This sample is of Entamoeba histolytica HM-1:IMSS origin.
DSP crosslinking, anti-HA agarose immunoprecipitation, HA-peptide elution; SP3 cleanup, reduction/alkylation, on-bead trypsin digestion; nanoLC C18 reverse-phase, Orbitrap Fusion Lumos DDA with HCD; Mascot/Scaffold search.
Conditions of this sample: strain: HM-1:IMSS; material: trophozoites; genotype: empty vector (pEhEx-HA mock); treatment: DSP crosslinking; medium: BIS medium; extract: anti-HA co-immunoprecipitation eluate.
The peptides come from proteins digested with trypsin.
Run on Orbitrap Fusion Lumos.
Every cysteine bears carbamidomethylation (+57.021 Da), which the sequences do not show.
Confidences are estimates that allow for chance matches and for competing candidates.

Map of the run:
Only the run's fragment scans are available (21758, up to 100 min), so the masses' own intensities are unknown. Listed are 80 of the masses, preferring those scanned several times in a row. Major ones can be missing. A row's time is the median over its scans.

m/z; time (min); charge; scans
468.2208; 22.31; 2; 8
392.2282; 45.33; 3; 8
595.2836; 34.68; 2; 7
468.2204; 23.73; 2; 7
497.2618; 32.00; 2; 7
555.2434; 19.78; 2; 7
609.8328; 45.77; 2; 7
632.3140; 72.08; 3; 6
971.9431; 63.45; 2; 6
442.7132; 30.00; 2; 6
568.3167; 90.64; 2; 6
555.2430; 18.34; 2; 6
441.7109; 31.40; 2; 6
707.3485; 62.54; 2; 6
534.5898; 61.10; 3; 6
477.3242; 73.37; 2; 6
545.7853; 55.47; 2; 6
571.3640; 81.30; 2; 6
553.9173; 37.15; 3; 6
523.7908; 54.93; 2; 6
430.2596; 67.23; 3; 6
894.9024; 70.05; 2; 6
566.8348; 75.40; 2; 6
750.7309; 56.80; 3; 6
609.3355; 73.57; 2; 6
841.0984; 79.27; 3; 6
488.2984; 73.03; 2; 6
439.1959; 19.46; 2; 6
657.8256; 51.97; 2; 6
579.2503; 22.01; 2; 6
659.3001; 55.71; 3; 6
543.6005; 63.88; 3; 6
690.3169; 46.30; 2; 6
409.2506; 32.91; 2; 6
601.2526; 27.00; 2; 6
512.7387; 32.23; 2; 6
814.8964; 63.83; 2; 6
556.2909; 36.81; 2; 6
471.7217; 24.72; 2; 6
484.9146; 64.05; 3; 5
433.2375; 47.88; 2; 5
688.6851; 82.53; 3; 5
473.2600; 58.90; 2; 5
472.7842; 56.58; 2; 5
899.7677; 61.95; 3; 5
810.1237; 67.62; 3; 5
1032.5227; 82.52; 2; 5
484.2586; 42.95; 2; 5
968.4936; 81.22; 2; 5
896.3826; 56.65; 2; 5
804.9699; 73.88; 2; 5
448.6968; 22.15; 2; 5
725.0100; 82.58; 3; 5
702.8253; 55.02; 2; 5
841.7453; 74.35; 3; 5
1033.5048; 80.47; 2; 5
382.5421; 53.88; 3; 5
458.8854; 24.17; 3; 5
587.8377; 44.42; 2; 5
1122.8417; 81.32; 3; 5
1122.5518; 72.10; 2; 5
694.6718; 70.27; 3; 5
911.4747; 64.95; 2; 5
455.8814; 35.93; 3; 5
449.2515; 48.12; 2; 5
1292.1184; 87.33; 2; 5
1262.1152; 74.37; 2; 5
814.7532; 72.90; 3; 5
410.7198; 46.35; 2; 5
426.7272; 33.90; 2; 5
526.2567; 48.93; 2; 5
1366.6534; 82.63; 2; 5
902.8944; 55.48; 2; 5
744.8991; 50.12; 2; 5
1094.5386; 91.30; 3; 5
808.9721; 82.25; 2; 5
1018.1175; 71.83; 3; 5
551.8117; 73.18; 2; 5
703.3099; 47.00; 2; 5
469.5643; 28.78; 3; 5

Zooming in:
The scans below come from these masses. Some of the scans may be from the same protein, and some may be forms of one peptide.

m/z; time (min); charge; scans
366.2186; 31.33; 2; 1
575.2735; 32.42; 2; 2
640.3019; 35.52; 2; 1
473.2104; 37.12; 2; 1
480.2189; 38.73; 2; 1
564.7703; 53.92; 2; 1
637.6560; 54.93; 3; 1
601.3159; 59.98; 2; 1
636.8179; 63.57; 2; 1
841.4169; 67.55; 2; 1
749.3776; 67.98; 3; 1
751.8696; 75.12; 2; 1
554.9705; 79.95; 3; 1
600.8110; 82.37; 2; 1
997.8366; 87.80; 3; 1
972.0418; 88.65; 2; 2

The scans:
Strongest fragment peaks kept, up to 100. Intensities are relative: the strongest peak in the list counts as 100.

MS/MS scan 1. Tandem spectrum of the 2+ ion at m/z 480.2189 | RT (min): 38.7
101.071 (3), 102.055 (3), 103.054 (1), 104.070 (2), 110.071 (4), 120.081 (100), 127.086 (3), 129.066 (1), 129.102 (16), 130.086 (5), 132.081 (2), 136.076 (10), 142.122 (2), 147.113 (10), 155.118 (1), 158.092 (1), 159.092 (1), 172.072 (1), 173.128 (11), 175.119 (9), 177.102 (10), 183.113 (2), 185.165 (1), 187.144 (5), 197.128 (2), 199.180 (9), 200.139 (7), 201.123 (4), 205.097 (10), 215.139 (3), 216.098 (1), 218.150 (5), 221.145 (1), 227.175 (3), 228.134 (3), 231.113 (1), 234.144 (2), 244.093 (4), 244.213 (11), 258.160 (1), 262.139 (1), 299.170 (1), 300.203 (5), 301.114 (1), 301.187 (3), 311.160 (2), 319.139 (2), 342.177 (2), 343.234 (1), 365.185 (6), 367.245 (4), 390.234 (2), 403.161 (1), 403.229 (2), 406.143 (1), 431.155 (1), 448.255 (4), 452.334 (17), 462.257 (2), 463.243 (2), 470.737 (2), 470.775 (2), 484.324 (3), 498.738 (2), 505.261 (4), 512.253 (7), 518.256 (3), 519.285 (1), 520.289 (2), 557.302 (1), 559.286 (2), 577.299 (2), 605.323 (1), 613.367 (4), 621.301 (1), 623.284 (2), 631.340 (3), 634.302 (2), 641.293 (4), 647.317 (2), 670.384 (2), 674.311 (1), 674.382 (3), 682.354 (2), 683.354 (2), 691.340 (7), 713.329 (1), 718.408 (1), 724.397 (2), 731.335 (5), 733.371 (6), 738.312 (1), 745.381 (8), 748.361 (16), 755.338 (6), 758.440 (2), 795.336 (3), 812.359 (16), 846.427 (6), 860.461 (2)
Leading candidate: FGNEFM[Oxidation]AK (very strong, 99%)
Fragment assignments:
147.113 y1
218.150 y2
365.185 y3
512.253 y4
641.293 y5
755.338 y6
812.359 y7
205.097 b2
319.139 b3
129.102 y1-H2O
130.086 y1-NH3
200.139 y2-H2O
201.123 y2-NH3
301.187 y3-CH4SO
448.255 y4-CH4SO
577.299 y5-CH4SO
623.284 y5-H2O
691.340 y6-CH4SO
738.312 y6-NH3
748.361 y7-CH4SO
795.336 y7-NH3
431.155 b4-NH3
177.102 a2
172.072 internal-GN
216.098 internal-NE-CO
244.093 internal-NE
301.114 internal-GNE
102.055 imm. E
120.081 imm. F

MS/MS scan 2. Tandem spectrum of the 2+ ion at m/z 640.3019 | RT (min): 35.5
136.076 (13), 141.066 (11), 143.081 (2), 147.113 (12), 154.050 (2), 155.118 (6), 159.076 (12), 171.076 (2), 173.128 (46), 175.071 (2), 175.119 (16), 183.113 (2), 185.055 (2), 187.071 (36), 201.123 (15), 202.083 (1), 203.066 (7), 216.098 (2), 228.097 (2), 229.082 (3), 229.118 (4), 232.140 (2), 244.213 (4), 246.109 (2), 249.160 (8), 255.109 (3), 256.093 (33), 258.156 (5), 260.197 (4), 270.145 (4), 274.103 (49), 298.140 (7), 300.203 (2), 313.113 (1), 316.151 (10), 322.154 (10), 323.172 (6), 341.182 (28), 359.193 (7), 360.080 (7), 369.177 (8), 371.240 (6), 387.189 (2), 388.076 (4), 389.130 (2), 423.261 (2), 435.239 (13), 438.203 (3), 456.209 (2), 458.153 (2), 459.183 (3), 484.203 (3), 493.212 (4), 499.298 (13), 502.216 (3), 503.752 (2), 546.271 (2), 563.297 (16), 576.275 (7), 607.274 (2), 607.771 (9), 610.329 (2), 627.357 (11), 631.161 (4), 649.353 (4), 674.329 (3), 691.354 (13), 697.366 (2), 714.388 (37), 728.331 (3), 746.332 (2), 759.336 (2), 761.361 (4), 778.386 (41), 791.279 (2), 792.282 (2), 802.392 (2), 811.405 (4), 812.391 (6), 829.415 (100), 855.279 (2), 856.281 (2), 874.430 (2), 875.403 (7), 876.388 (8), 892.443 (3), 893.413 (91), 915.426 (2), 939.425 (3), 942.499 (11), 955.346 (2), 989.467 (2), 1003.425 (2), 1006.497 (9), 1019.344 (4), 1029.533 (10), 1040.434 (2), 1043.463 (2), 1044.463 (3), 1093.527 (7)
Leading candidate: ADSIDSQQLM[Oxidation]R (very strong, 99%)
Fragment assignments:
175.119 y1
322.154 y2
435.239 y3
563.297 y4
691.354 y5
778.386 y6
893.413 y7
1006.497 y8
503.752 y8(2+)
1093.527 y9
187.071 b2
274.103 b3
387.189 b4
502.216 b5
258.156 y2-CH4SO
371.240 y3-CH4SO
499.298 y4-CH4SO
546.271 y4-NH3
627.357 y5-CH4SO
674.329 y5-NH3
714.388 y6-CH4SO
761.361 y6-NH3
829.415 y7-CH4SO
875.403 y7-H2O
876.388 y7-NH3
438.203 y7-H2O(2+)
942.499 y8-CH4SO
989.467 y8-NH3
1029.533 y9-CH4SO
256.093 b3-H2O
369.177 b4-H2O
484.203 b5-H2O
159.076 a2
246.109 a3
359.193 a4
173.128 internal-SI-CO
175.071 internal-DS-CO
183.113 internal-SI-H2O
185.055 internal-DS-H2O
201.123 internal-SI
203.066 internal-DS
216.098 internal-SQ
229.118 internal-ID
298.140 internal-DSI-H2O
316.151 internal-DSI
459.183 internal-DSQQ

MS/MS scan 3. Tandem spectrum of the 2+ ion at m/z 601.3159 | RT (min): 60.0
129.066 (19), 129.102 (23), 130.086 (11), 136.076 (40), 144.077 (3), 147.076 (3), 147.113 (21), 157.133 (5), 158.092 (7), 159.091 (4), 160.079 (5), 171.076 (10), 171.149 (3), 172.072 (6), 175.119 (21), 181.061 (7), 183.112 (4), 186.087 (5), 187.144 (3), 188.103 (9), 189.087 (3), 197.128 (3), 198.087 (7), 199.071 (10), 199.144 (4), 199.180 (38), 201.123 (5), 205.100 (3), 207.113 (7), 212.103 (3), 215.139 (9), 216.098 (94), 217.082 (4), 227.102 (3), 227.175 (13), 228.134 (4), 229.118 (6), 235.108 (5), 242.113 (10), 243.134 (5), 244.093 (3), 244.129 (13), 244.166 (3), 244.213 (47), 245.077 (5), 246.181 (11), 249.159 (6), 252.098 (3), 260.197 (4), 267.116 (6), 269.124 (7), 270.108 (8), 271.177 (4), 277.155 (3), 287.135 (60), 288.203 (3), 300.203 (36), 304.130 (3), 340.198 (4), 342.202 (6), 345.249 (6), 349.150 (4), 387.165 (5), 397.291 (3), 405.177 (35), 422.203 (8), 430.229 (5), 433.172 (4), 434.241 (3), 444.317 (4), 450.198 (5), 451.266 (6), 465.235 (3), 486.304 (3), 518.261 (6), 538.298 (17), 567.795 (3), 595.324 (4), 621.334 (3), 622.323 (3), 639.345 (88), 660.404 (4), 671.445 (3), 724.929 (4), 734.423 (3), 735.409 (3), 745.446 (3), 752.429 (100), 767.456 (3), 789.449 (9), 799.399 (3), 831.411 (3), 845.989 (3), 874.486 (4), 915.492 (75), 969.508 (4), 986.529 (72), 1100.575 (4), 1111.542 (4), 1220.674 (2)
Leading candidate: TNAYITSYLR (very strong, 99%)
Fragment assignments:
175.119 y1
288.203 y2
451.266 y3
538.298 y4
639.345 y5
752.429 y6
915.492 y7
986.529 y8
1100.575 y9
216.098 b2
287.135 b3
450.198 b4
158.092 y1-NH3
271.177 y2-NH3
434.241 y3-NH3
621.334 y5-H2O
622.323 y5-NH3
734.423 y6-H2O
735.409 y6-NH3
969.508 y8-NH3
198.087 b2-H2O
199.071 b2-NH3
269.124 b3-H2O
270.108 b3-NH3
433.172 b4-NH3
188.103 a2
422.203 a4
171.076 internal-TS-H2O
186.087 internal-NA
187.144 internal-IT-CO
189.087 internal-TS
197.128 internal-IT-H2O
207.113 internal-AY-CO
215.139 internal-IT
235.108 internal-AY
249.159 internal-YI-CO
277.155 internal-YI
349.150 internal-NAY
465.235 internal-YITS
136.076 imm. Y

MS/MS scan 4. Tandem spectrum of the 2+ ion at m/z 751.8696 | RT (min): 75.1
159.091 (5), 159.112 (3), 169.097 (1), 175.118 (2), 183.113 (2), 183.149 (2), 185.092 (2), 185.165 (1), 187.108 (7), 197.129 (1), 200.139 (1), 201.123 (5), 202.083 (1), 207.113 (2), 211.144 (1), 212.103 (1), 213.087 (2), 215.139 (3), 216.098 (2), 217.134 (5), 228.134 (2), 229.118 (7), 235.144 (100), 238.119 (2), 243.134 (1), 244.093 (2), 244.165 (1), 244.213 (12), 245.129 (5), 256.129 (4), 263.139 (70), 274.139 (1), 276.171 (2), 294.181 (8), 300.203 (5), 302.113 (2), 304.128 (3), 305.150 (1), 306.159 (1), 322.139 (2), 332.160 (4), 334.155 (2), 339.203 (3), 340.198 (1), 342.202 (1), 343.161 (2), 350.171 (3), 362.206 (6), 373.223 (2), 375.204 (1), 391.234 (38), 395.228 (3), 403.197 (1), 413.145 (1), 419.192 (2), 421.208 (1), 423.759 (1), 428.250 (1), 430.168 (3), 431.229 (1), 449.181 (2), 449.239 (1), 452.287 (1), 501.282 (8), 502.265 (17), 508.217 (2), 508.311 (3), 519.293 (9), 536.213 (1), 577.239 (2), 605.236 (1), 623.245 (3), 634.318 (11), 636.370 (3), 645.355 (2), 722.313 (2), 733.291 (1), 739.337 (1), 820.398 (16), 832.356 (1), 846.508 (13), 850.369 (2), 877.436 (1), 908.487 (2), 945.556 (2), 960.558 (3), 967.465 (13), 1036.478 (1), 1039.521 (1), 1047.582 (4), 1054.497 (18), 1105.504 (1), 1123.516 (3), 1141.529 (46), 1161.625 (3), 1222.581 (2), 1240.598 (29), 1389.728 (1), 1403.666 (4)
Leading candidate: VYVSSFWDQPFK (very strong, 99%)
Fragment assignments:
294.181 y2
391.234 y3
519.293 y4
634.318 y5
820.398 y6
967.465 y7
1054.497 y8
1141.529 y9
1240.598 y10
1403.666 y11
263.139 b2
362.206 b3
449.239 b4
276.171 y2-H2O
373.223 y3-H2O
501.282 y4-H2O
502.265 y4-NH3
1123.516 y9-H2O
1222.581 y10-H2O
245.129 b2-H2O
431.229 b4-H2O
235.144 a2
159.112 internal-VS-CO
169.097 internal-VS-H2O
187.108 internal-VS
216.098 internal-DQ-CO
244.093 internal-DQ
256.129 internal-VSS-H2O
274.139 internal-VSS
302.113 internal-WD
304.128 internal-SSF-H2O
306.159 internal-FW-CO
322.139 internal-SSF
332.160 internal-YVS-H2O
334.155 internal-FW
350.171 internal-YVS
421.208 internal-VSSF
430.168 internal-WDQ
449.181 internal-FWD
508.217 internal-SSFW
536.213 internal-SFWD
577.239 internal-FWDQ
159.091 imm. W
Probable co-eluting peptide: IDLNSNPLQITFK (2+, m/z 751.91): b2 229.118, b3 342.202, y3 395.228, y4 508.311, y5 636.370, y7 846.508, y9 1047.582, y10 1161.625, y12 1389.728

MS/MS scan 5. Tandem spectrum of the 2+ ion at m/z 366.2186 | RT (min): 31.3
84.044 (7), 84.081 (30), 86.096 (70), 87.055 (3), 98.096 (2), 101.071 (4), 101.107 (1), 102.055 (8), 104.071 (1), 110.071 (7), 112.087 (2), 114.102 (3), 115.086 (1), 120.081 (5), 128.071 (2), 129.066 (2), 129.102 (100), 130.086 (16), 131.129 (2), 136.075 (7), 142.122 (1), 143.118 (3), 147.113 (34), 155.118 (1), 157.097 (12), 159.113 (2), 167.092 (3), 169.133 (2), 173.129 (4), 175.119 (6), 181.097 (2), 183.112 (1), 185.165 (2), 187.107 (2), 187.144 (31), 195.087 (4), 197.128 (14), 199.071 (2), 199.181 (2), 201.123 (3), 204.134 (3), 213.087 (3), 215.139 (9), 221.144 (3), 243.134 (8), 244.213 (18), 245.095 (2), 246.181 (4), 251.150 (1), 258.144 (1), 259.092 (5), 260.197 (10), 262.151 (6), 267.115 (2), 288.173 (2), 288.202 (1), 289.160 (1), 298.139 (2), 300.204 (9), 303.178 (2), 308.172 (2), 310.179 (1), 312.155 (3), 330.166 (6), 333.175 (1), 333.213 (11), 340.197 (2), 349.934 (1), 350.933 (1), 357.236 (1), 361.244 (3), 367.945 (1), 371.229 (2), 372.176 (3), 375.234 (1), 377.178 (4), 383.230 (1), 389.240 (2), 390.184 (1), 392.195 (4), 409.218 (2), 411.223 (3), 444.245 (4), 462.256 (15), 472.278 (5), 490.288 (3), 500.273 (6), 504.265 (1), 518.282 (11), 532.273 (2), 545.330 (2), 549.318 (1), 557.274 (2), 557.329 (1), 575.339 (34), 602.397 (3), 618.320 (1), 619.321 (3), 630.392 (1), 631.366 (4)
Leading candidate: GVIESVK (strong, 95%)
Fragment assignments:
147.113 y1
246.181 y2
333.213 y3
462.256 y4
575.339 y5
288.173 y5(2+)
157.097 b2
130.086 y1-NH3
444.245 y4-H2O
557.329 y5-H2O
129.102 a2
159.113 internal-SV-CO
187.107 internal-SV
215.139 internal-IE-CO
243.134 internal-IE
312.155 internal-IES-H2O
330.166 internal-IES
84.044 imm. E-H2O
84.081 imm. K-NH3
86.096 imm. L/I
101.107 imm. K
102.055 imm. E

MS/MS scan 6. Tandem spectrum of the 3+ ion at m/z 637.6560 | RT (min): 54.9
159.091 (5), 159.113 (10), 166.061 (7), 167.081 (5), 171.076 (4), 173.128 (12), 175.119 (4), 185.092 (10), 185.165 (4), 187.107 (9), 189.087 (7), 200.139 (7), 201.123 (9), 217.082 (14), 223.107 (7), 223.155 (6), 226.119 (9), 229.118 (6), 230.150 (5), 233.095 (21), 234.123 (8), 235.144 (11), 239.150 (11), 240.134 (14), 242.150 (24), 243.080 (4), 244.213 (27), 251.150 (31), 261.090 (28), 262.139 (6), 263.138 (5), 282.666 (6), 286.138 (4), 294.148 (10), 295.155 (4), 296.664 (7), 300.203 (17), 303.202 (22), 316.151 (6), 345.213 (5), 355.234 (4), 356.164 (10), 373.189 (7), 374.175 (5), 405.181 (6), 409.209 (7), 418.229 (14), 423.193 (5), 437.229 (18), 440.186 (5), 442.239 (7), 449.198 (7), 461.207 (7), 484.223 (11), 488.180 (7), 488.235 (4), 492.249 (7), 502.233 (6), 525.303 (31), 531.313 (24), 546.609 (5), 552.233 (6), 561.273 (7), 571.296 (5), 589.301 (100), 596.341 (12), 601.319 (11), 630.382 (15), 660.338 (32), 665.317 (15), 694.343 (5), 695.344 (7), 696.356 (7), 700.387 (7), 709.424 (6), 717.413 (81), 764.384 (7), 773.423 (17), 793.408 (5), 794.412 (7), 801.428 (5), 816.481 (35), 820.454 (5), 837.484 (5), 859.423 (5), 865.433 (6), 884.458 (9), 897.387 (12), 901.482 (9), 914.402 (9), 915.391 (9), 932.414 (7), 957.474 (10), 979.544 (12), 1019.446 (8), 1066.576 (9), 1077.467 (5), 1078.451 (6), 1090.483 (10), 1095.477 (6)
Leading candidate: QKPQM[Oxidation]DTSYVSVIDGVK (very strong, 99%)
Fragment assignments:
303.202 y3
418.229 y4
531.313 y5
630.382 y6
717.413 y7
816.481 y8
979.544 y9
1066.576 y10
423.193 b7(2+)
932.414 b8
1095.477 b9
700.387 y7-NH3
239.150 b2-H2O
240.134 b2-NH3
914.402 b8-H2O
915.391 b8-NH3
1077.467 b9-H2O
1078.451 b9-NH3
286.138 internal-IDG
488.180 internal-PQM[Oxidation]D
Probable co-eluting peptide: EMIQLAPPTM[Oxidation]K (2+, m/z 637.83): b2 261.090, y2 294.148, b3 374.175, y4 492.249, b4 502.233, y5 589.301, y6 660.338, y7 773.423, y8 901.482

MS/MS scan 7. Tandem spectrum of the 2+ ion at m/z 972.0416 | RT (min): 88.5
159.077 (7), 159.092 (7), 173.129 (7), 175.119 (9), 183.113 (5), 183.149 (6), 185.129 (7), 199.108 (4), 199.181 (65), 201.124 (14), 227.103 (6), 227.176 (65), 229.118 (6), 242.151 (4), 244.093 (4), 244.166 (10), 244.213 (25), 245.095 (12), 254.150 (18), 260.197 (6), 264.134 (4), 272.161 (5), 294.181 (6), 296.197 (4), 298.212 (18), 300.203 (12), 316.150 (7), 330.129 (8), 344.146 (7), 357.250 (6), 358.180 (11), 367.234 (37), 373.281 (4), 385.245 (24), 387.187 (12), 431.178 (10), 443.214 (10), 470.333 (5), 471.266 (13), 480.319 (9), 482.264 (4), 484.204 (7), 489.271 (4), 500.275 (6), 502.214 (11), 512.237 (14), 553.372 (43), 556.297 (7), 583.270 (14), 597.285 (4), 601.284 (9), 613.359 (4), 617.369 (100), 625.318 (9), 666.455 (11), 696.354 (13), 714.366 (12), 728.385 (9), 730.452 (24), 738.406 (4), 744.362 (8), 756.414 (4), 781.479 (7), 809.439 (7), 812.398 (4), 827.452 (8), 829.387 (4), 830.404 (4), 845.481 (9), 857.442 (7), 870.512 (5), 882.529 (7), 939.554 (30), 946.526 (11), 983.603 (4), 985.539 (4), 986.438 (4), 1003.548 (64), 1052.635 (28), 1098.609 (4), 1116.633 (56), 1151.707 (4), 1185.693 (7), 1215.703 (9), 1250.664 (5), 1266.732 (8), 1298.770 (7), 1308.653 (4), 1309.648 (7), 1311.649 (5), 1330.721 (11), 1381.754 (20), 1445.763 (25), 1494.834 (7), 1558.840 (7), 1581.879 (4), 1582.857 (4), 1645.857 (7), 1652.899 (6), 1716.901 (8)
Leading candidate: LIASIDDVLGTDIPM[Oxidation]LLK (very strong, 99%)
Fragment assignments:
260.197 y2
373.281 y3
617.369 y5
730.452 y6
845.481 y7
946.526 y8
1003.548 y9
1116.633 y10
1215.703 y11
1330.721 y12
1445.763 y13
1558.840 y14
1645.857 y15
1716.901 y16
227.176 b2
298.212 b3
385.245 b4
613.359 b6
728.385 b7
827.452 b8
1098.609 b11
553.372 y5-CH4SO
666.455 y6-CH4SO
781.479 y7-CH4SO
882.529 y8-CH4SO
939.554 y9-CH4SO
985.539 y9-H2O
1052.635 y10-CH4SO
1151.707 y11-CH4SO
1266.732 y12-CH4SO
1381.754 y13-CH4SO
1494.834 y14-CH4SO
1581.879 y15-CH4SO
367.234 b4-H2O
480.319 b5-H2O
809.439 b8-H2O
199.181 a2
357.250 a4
159.077 internal-AS
173.129 internal-SI-CO
183.113 internal-SI-H2O
185.129 internal-IA
201.124 internal-SI
229.118 internal-ID
245.095 internal-PM[Oxidation]
254.150 internal-IAS-H2O
272.161 internal-IAS
316.150 internal-SID
330.129 internal-DDV
344.146 internal-IDD
358.180 internal-IPM[Oxidation]
387.187 internal-ASID
431.178 internal-SIDD
443.214 internal-IDDV
471.266 internal-IPM[Oxidation]L

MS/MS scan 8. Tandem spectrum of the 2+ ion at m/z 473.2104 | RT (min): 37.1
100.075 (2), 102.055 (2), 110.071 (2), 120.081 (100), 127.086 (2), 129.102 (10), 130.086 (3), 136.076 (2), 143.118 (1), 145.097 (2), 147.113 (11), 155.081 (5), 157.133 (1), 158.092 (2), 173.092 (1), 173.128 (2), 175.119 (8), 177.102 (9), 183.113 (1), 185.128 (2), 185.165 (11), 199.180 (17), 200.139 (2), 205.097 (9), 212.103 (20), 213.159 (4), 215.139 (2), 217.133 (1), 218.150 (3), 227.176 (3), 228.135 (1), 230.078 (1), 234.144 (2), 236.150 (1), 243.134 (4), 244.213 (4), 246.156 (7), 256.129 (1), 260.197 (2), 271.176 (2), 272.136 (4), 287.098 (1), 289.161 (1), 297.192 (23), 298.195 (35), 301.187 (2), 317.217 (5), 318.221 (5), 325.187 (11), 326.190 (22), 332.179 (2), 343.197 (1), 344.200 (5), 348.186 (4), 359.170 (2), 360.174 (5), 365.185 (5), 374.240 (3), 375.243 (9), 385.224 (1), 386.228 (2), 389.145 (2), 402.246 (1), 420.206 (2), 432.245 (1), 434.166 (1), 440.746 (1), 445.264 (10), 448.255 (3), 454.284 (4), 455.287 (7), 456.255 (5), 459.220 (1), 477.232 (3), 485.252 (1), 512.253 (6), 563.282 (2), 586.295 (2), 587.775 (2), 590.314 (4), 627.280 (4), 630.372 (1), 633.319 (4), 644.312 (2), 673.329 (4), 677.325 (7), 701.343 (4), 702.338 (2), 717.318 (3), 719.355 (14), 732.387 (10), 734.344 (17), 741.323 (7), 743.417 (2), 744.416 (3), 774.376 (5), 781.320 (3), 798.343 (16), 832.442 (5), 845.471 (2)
Leading candidate: FGNDFM[Oxidation]AK (very strong, 99%)
Fragment assignments:
147.113 y1
218.150 y2
365.185 y3
512.253 y4
627.280 y5
741.323 y6
798.343 y7
205.097 b2
434.166 b4
129.102 y1-H2O
130.086 y1-NH3
200.139 y2-H2O
301.187 y3-CH4SO
448.255 y4-CH4SO
563.282 y5-CH4SO
677.325 y6-CH4SO
734.344 y7-CH4SO
781.320 y7-NH3
177.102 a2
287.098 internal-GND
120.081 imm. F

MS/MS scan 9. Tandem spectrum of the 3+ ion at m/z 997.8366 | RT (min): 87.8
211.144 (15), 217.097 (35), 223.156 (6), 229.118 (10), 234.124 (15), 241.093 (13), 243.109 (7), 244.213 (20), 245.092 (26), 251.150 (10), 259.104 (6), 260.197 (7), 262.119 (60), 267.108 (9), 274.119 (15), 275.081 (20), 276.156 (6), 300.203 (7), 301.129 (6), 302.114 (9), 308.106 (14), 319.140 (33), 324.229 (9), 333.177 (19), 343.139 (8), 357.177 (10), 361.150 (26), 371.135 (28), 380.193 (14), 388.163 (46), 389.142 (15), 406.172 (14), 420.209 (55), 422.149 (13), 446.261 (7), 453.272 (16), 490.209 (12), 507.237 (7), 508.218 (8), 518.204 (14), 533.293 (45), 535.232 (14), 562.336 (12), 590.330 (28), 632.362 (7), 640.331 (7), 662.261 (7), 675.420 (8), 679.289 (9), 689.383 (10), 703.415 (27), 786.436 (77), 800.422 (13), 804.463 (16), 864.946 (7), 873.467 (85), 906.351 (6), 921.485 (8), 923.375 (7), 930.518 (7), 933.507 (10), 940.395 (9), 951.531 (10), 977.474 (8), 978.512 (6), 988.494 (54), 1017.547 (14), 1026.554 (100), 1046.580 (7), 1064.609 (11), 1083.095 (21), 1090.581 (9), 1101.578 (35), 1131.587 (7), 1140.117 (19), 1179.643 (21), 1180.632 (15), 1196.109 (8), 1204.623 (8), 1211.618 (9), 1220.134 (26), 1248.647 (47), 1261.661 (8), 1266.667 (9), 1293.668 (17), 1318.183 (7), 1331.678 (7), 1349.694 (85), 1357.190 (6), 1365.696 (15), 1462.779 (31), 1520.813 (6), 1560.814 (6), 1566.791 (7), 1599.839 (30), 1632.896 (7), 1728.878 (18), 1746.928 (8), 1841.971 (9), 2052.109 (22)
Leading candidate: FNGSFCNLPLLEHLTFIDSPGVLSGEK (very strong, 99%)
Fragment assignments:
276.156 y2
333.177 y3
420.209 y4
533.293 y5
632.362 y6
689.383 y7
786.436 y8
873.467 y9
988.494 y10
1101.578 y11
1248.647 y12
1349.694 y13
1462.779 y14
1599.839 y15
800.422 y15(2+)
1728.878 y16
864.946 y16(2+)
1841.971 y17
921.485 y17(2+)
2052.109 y19
1026.554 y19(2+)
1083.095 y20(2+)
1140.117 y21(2+)
1220.134 y22(2+)
1293.668 y23(2+)
1365.696 y25(2+)
262.119 b2
319.140 b3
406.172 b4
940.395 b8
1331.678 y13-H2O
1017.547 y19-H2O(2+)
1211.618 y22-NH3(2+)
1357.190 y25-NH3(2+)
245.092 b2-NH3
301.129 b3-H2O
302.114 b3-NH3
388.163 b4-H2O
389.142 b4-NH3
535.232 b5-H2O
923.375 b8-NH3
234.124 a2
211.144 internal-LP
223.156 internal-HL-CO
229.118 internal-ID
241.093 internal-NGS-H2O
251.150 internal-HL
259.104 internal-NGS
267.108 internal-EH
275.081 internal-CN
308.106 internal-FC
324.229 internal-LPL
380.193 internal-LEH
422.149 internal-FCN
453.272 internal-PLLE
590.330 internal-PLLEH
703.415 internal-PLLEHL

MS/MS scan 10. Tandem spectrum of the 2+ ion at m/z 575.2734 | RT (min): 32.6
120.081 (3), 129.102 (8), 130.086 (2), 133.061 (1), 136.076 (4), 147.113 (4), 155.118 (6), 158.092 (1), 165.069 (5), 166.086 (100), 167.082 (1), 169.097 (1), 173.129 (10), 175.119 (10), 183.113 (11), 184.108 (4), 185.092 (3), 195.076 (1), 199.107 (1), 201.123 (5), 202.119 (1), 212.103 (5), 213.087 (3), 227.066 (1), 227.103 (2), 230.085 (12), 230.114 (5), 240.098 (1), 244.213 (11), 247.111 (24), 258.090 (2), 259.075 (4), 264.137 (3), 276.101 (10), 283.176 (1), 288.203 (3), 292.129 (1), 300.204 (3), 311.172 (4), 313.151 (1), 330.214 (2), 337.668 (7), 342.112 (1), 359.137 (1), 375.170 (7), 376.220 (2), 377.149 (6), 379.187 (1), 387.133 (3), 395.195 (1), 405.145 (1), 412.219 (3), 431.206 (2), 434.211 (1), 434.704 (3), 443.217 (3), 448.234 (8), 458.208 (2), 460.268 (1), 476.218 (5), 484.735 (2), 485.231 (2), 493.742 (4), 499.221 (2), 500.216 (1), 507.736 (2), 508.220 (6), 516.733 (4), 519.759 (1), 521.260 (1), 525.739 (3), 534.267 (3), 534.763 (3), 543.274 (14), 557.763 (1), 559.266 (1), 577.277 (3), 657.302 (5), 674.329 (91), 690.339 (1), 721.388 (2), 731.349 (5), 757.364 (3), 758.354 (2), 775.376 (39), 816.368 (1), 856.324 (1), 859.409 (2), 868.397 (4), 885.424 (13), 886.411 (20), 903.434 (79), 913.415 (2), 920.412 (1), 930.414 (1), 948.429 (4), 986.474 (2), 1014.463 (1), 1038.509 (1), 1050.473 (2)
Leading candidate: VM[Oxidation]QTPECLR (very strong, 99%)
Fragment assignments:
175.119 y1
288.203 y2
448.234 y3
577.277 y4
674.329 y5
337.668 y5(2+)
775.376 y6
903.434 y7
1050.473 y8
525.739 y8(2+)
247.111 b2
375.170 b3
476.218 b4
158.092 y1-NH3
431.206 y3-NH3
559.266 y4-H2O
657.302 y5-NH3
757.364 y6-H2O
758.354 y6-NH3
379.187 y6-H2O(2+)
885.424 y7-H2O
886.411 y7-NH3
443.217 y7-H2O(2+)
986.474 y8-CH4SO
493.742 y8-CH4SO(2+)
516.733 y8-H2O(2+)
183.113 b2-CH4SO
311.172 b3-CH4SO
412.219 b4-CH4SO
458.208 b4-H2O
543.274 p-CH4SO(2+)
199.107 internal-TP
202.119 internal-QT-CO
212.103 internal-QT-H2O
227.103 internal-PE
230.114 internal-QT
276.101 internal-M[Oxidation]Q
359.137 internal-M[Oxidation]QT-H2O
377.149 internal-M[Oxidation]QT
387.133 internal-PEC
500.216 internal-PECL

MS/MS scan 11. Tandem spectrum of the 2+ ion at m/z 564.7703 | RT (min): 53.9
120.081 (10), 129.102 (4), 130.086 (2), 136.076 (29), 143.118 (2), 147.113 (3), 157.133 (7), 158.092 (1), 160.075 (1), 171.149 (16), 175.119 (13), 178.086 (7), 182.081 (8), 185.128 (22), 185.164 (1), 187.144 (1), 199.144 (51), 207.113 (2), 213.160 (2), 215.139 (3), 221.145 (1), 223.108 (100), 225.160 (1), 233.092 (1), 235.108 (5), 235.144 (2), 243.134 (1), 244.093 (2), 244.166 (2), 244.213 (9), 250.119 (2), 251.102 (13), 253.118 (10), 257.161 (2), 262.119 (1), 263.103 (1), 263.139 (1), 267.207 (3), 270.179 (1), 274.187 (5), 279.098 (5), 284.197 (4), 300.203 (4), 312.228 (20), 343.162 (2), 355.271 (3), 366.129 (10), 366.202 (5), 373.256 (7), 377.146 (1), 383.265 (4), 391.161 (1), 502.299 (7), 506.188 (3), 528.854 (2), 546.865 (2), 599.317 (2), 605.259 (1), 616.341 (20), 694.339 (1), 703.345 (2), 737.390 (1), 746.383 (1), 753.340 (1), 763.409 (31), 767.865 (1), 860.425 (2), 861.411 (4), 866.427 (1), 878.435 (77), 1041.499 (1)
Leading candidate: SYDFNEVVR (very strong, 99%)
Fragment assignments:
175.119 y1
274.187 y2
373.256 y3
502.299 y4
616.341 y5
763.409 y6
878.435 y7
1041.499 y8
251.102 b2
366.129 b3
158.092 y1-NH3
257.161 y2-NH3
599.317 y5-NH3
746.383 y6-NH3
860.425 y7-H2O
861.411 y7-NH3
233.092 b2-H2O
223.108 a2
171.149 internal-VV-CO
199.144 internal-VV
235.108 internal-DF-CO
244.093 internal-NE
262.119 internal-FN
263.103 internal-DF
279.098 internal-YD
343.162 internal-NEV
377.146 internal-DFN
391.161 internal-FNE
506.188 internal-DFNE
120.081 imm. F
136.076 imm. Y

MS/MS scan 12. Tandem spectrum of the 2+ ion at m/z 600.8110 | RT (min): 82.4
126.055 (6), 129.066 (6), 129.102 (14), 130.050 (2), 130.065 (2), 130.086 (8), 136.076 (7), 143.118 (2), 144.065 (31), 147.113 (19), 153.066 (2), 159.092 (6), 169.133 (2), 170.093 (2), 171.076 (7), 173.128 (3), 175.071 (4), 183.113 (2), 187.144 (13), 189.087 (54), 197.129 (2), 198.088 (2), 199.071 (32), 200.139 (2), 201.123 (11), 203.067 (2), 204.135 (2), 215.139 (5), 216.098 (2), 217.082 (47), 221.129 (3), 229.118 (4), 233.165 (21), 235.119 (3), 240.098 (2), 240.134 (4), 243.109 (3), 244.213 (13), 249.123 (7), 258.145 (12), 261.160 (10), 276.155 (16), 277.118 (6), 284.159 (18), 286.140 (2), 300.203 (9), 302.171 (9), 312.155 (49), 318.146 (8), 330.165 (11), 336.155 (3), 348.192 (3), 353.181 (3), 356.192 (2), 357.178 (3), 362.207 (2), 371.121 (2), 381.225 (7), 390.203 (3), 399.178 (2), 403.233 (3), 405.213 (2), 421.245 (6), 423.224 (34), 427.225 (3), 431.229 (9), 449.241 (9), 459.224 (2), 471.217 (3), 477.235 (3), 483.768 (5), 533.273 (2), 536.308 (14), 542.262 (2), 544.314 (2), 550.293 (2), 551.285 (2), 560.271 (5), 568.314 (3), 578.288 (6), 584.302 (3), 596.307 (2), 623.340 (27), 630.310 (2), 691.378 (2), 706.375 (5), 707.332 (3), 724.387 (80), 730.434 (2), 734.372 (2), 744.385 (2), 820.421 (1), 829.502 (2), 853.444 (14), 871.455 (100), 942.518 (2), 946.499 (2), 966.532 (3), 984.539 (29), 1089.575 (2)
Leading candidate: DTLFTSLFEK (very strong, 99%)
Fragment assignments:
147.113 y1
276.155 y2
423.224 y3
536.308 y4
623.340 y5
724.387 y6
871.455 y7
984.539 y8
217.082 b2
330.165 b3
477.235 b4
578.288 b5
129.102 y1-H2O
130.086 y1-NH3
258.145 y2-H2O
405.213 y3-H2O
706.375 y6-H2O
853.444 y7-H2O
427.225 y7-H2O(2+)
966.532 y8-H2O
483.768 y8-H2O(2+)
199.071 b2-H2O
312.155 b3-H2O
459.224 b4-H2O
560.271 b5-H2O
189.087 a2
302.171 a3
449.241 a4
173.128 internal-SL-CO
183.113 internal-SL-H2O
187.144 internal-TL-CO
197.129 internal-TL-H2O
201.123 internal-SL
215.139 internal-TL
221.129 internal-FT-CO
233.165 internal-LF-CO
249.123 internal-FT
261.160 internal-LF
277.118 internal-FE
318.146 internal-FTS-H2O
336.155 internal-FTS
348.192 internal-SLF
362.207 internal-TLF
390.203 internal-LFE

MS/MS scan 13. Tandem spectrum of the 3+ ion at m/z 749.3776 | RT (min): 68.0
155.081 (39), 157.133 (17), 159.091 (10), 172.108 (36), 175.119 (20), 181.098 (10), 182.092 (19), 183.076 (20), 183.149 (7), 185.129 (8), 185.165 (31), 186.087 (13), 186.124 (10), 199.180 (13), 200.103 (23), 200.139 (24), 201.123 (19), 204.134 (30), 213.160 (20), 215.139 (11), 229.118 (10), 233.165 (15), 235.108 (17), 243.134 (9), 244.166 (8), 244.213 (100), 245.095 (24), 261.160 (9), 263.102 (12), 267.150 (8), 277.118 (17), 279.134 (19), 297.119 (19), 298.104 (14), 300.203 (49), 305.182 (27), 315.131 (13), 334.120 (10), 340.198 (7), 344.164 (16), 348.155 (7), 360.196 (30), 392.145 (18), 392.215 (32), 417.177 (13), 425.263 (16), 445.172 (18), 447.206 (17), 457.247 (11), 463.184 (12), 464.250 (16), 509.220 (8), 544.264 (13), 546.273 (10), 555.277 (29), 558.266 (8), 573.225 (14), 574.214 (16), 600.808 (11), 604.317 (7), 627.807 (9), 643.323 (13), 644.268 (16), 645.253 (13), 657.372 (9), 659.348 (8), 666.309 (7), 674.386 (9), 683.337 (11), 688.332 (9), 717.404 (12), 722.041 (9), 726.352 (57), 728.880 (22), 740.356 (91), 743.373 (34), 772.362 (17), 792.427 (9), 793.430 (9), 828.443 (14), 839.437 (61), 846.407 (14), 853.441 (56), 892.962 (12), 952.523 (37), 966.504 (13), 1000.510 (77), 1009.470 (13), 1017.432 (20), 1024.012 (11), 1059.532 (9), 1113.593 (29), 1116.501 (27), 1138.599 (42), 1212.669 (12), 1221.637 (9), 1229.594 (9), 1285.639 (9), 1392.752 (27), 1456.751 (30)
Leading candidate: QADFEAKPM[Oxidation]VLFLGQYSTGK (very strong, 99%)
Fragment assignments:
204.134 y2
305.182 y3
392.215 y4
555.277 y5
683.337 y6
740.356 y7
853.441 y8
1000.510 y9
1113.593 y10
1212.669 y11
1456.751 y13
728.880 y13(2+)
828.443 y15(2+)
892.962 y16(2+)
966.504 y17(2+)
1024.012 y18(2+)
1059.532 y19(2+)
200.103 b2
315.131 b3
186.124 y2-H2O
666.309 y6-NH3
1392.752 y13-CH4SO
182.092 b2-H2O
183.076 b2-NH3
297.119 b3-H2O
298.104 b3-NH3
445.172 b4-NH3
573.225 b5-H2O
574.214 b5-NH3
644.268 b6-H2O
645.253 b6-NH3
772.362 b7-H2O
1017.432 b9-NH3
509.220 b9-NH3(2+)
1116.501 b10-NH3
558.266 b10-H2O(2+)
1229.594 b11-NH3
172.108 a2
743.373 p-H2O(3+)
185.165 internal-VL-CO
186.087 internal-GQ
200.139 internal-AK
213.160 internal-VL
233.165 internal-LF-CO
235.108 internal-DF-CO
245.095 internal-PM[Oxidation]
261.160 internal-LF
263.102 internal-DF
277.118 internal-FE
344.164 internal-PM[Oxidation]V
348.155 internal-FEA
360.196 internal-M[Oxidation]VL
392.145 internal-DFE
457.247 internal-PM[Oxidation]VL
463.184 internal-ADFE
604.317 internal-PM[Oxidation]VLF
717.404 internal-PM[Oxidation]VLFL

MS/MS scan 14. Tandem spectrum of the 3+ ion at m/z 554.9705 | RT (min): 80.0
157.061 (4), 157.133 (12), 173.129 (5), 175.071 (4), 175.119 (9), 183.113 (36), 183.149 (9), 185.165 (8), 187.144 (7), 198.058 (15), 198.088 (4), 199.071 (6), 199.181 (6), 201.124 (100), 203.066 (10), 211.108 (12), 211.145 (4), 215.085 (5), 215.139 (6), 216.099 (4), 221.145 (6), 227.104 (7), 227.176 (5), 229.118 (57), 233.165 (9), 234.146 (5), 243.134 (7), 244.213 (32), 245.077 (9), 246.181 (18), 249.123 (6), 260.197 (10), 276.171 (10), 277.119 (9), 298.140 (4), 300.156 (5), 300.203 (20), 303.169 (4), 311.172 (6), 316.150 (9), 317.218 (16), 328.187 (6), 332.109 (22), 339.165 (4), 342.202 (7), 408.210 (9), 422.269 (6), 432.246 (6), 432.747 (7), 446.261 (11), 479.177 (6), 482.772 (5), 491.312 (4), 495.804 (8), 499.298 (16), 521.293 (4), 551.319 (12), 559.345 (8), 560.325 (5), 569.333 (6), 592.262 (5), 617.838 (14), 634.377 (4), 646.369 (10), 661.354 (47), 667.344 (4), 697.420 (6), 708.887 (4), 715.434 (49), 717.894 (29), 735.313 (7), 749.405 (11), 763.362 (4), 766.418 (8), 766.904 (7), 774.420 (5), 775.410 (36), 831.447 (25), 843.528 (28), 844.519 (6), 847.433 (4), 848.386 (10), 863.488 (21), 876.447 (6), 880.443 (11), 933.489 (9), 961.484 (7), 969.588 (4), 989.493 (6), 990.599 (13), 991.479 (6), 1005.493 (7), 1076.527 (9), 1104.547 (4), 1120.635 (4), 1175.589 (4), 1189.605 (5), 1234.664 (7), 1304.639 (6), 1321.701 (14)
Leading candidate: LDISDEFKGVIEAVK (very strong, 99%)
Fragment assignments:
246.181 y2
317.218 y3
446.261 y4
559.345 y5
715.434 y7
843.528 y8
422.269 y8(2+)
990.599 y9
495.804 y9(2+)
560.325 y10(2+)
1234.664 y11
617.838 y11(2+)
1321.701 y12
661.354 y12(2+)
717.894 y13(2+)
775.410 y14(2+)
229.118 b2
342.202 b3
1005.493 b9
697.420 y7-H2O
551.319 y10-H2O(2+)
708.887 y13-H2O(2+)
211.108 b2-H2O
201.124 a2
175.071 internal-SD-CO
203.066 internal-SD
215.139 internal-IE-CO
243.134 internal-IE
245.077 internal-DE
249.123 internal-EF-CO
276.171 internal-FK
277.119 internal-EF
298.140 internal-DIS-H2O
300.156 internal-EAV
316.150 internal-DIS
332.109 internal-SDE
479.177 internal-SDEF

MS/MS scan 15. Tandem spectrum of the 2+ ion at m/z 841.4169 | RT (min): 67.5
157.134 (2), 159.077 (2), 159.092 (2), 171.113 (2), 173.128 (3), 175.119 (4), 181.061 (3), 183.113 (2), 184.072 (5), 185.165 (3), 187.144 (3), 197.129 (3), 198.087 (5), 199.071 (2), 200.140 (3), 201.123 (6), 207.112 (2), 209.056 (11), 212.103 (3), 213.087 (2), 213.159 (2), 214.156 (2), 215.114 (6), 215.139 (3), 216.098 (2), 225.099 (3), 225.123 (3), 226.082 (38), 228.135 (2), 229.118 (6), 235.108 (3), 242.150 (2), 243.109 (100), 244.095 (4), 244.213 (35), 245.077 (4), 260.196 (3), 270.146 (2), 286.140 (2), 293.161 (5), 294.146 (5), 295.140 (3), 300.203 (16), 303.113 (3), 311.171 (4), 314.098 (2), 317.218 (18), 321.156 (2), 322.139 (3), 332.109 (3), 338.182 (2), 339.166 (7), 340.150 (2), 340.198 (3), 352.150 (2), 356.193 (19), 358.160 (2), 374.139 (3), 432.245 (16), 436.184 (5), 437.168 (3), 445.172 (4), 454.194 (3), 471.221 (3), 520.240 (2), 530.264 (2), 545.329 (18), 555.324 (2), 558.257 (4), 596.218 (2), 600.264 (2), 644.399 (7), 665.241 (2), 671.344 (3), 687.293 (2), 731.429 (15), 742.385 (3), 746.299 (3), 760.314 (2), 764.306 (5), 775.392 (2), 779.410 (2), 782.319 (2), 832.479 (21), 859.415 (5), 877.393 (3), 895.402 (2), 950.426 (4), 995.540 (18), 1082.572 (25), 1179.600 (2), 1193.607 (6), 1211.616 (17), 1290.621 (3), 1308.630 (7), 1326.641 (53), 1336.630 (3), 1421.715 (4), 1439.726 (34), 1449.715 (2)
Leading candidate: NQIDESYTSVIDGIK (very strong, 99%)
Fragment assignments:
260.196 y2
317.218 y3
432.245 y4
545.329 y5
644.399 y6
731.429 y7
832.479 y8
995.540 y9
1082.572 y10
1211.616 y11
1326.641 y12
1439.726 y13
243.109 b2
356.193 b3
471.221 b4
600.264 b5
687.293 b6
1193.607 y11-H2O
1308.630 y12-H2O
1421.715 y13-H2O
775.392 y14-H2O(2+)
225.099 b2-H2O
226.082 b2-NH3
338.182 b3-H2O
339.166 b3-NH3
454.194 b4-NH3
215.114 a2
171.113 internal-GI
185.165 internal-VI-CO
201.123 internal-ID-CO
213.159 internal-VI
214.156 internal-QI-CO
229.118 internal-ID
242.150 internal-QI
245.077 internal-DE
286.140 internal-IDG
314.098 internal-DES-H2O
332.109 internal-DES
340.150 internal-IDE-H2O
352.150 internal-SYT
358.160 internal-IDE

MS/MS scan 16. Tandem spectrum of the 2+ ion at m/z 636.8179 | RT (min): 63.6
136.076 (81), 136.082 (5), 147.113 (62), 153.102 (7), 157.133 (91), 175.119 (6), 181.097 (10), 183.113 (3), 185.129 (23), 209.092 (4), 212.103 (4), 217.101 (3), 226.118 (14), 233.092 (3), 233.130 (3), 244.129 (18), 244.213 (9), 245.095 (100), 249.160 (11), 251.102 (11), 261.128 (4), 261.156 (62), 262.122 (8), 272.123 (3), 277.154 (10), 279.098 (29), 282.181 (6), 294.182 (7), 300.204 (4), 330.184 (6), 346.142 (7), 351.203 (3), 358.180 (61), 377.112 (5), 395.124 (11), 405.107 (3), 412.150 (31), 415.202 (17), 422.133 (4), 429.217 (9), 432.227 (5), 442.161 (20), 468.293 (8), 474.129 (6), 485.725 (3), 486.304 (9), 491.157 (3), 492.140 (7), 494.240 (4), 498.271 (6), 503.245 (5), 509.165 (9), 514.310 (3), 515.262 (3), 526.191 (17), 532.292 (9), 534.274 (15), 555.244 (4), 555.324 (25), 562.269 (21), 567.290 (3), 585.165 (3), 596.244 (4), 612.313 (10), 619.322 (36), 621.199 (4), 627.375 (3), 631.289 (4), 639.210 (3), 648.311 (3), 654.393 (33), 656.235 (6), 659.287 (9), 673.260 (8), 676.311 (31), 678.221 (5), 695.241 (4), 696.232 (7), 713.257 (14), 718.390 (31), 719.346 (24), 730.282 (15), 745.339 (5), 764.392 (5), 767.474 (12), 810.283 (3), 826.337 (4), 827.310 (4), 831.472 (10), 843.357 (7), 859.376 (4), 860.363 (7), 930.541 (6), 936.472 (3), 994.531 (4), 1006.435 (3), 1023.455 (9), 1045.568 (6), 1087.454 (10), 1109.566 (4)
Leading candidate: YDYLVSPLM[Oxidation]R (very strong, 99%)
Fragment assignments:
175.119 y1
532.292 y4
619.322 y5
718.390 y6
831.472 y7
994.531 y8
1109.566 y9
279.098 b2
442.161 b3
555.244 b4
468.293 y4-CH4SO
515.262 y4-NH3
555.324 y5-CH4SO
654.393 y6-CH4SO
767.474 y7-CH4SO
930.541 y8-CH4SO
1045.568 y9-CH4SO
251.102 a2
136.076 imm. Y

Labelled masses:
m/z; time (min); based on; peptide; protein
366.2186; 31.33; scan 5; GVIESVK; a variant or close relative of Receptor mediated endocytosis protein, putative (C4M131)
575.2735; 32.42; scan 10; VM[Oxidation]QTPECLR; Receptor mediated endocytosis protein, putative (C4M131)
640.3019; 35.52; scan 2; ADSIDSQQLM[Oxidation]R; Receptor mediated endocytosis protein, putative (C4M131)
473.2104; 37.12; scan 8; FGNDFM[Oxidation]AK; a variant or close relative of Receptor mediated endocytosis protein, putative (C4M131)
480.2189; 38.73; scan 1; FGNEFM[Oxidation]AK; Receptor mediated endocytosis protein, putative (C4M131)
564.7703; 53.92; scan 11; SYDFNEVVR; Receptor mediated endocytosis protein, putative (C4M131)
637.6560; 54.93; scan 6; QKPQM[Oxidation]DTSYVSVIDGVK; Receptor mediated endocytosis protein, putative (C4M131)
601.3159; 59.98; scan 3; TNAYITSYLR; a variant or close relative of Receptor mediated endocytosis protein, putative (C4M131)
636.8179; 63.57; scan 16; YDYLVSPLM[Oxidation]R; Receptor mediated endocytosis protein, putative (C4M131)
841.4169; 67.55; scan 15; NQIDESYTSVIDGIK; a variant or close relative of Receptor mediated endocytosis protein, putative (C4M131)
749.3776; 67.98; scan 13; QADFEAKPM[Oxidation]VLFLGQYSTGK; Receptor mediated endocytosis protein, putative (C4M131)
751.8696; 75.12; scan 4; VYVSSFWDQPFK; Receptor mediated endocytosis protein, putative (C4M131)
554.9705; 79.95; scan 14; LDISDEFKGVIEAVK; Receptor mediated endocytosis protein, putative (C4M131)
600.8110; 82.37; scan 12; DTLFTSLFEK; a variant or close relative of Receptor mediated endocytosis protein, putative (C4M131)
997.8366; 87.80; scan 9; FNGSFCNLPLLEHLTFIDSPGVLSGEK; Receptor mediated endocytosis protein, putative (C4M131)
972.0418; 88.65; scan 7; LIASIDDVLGTDIPM[Oxidation]LLK; a variant or close relative of Receptor mediated endocytosis protein, putative (C4M131)

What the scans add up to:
- Scans 1, 2, 3, 4, 5, 6, 7, 8, 9, 10, 11, 12, 13, 14, 15 and 16: 16 peptides of Receptor mediated endocytosis protein, putative (EHI_105270, C4M131) or of its close relatives.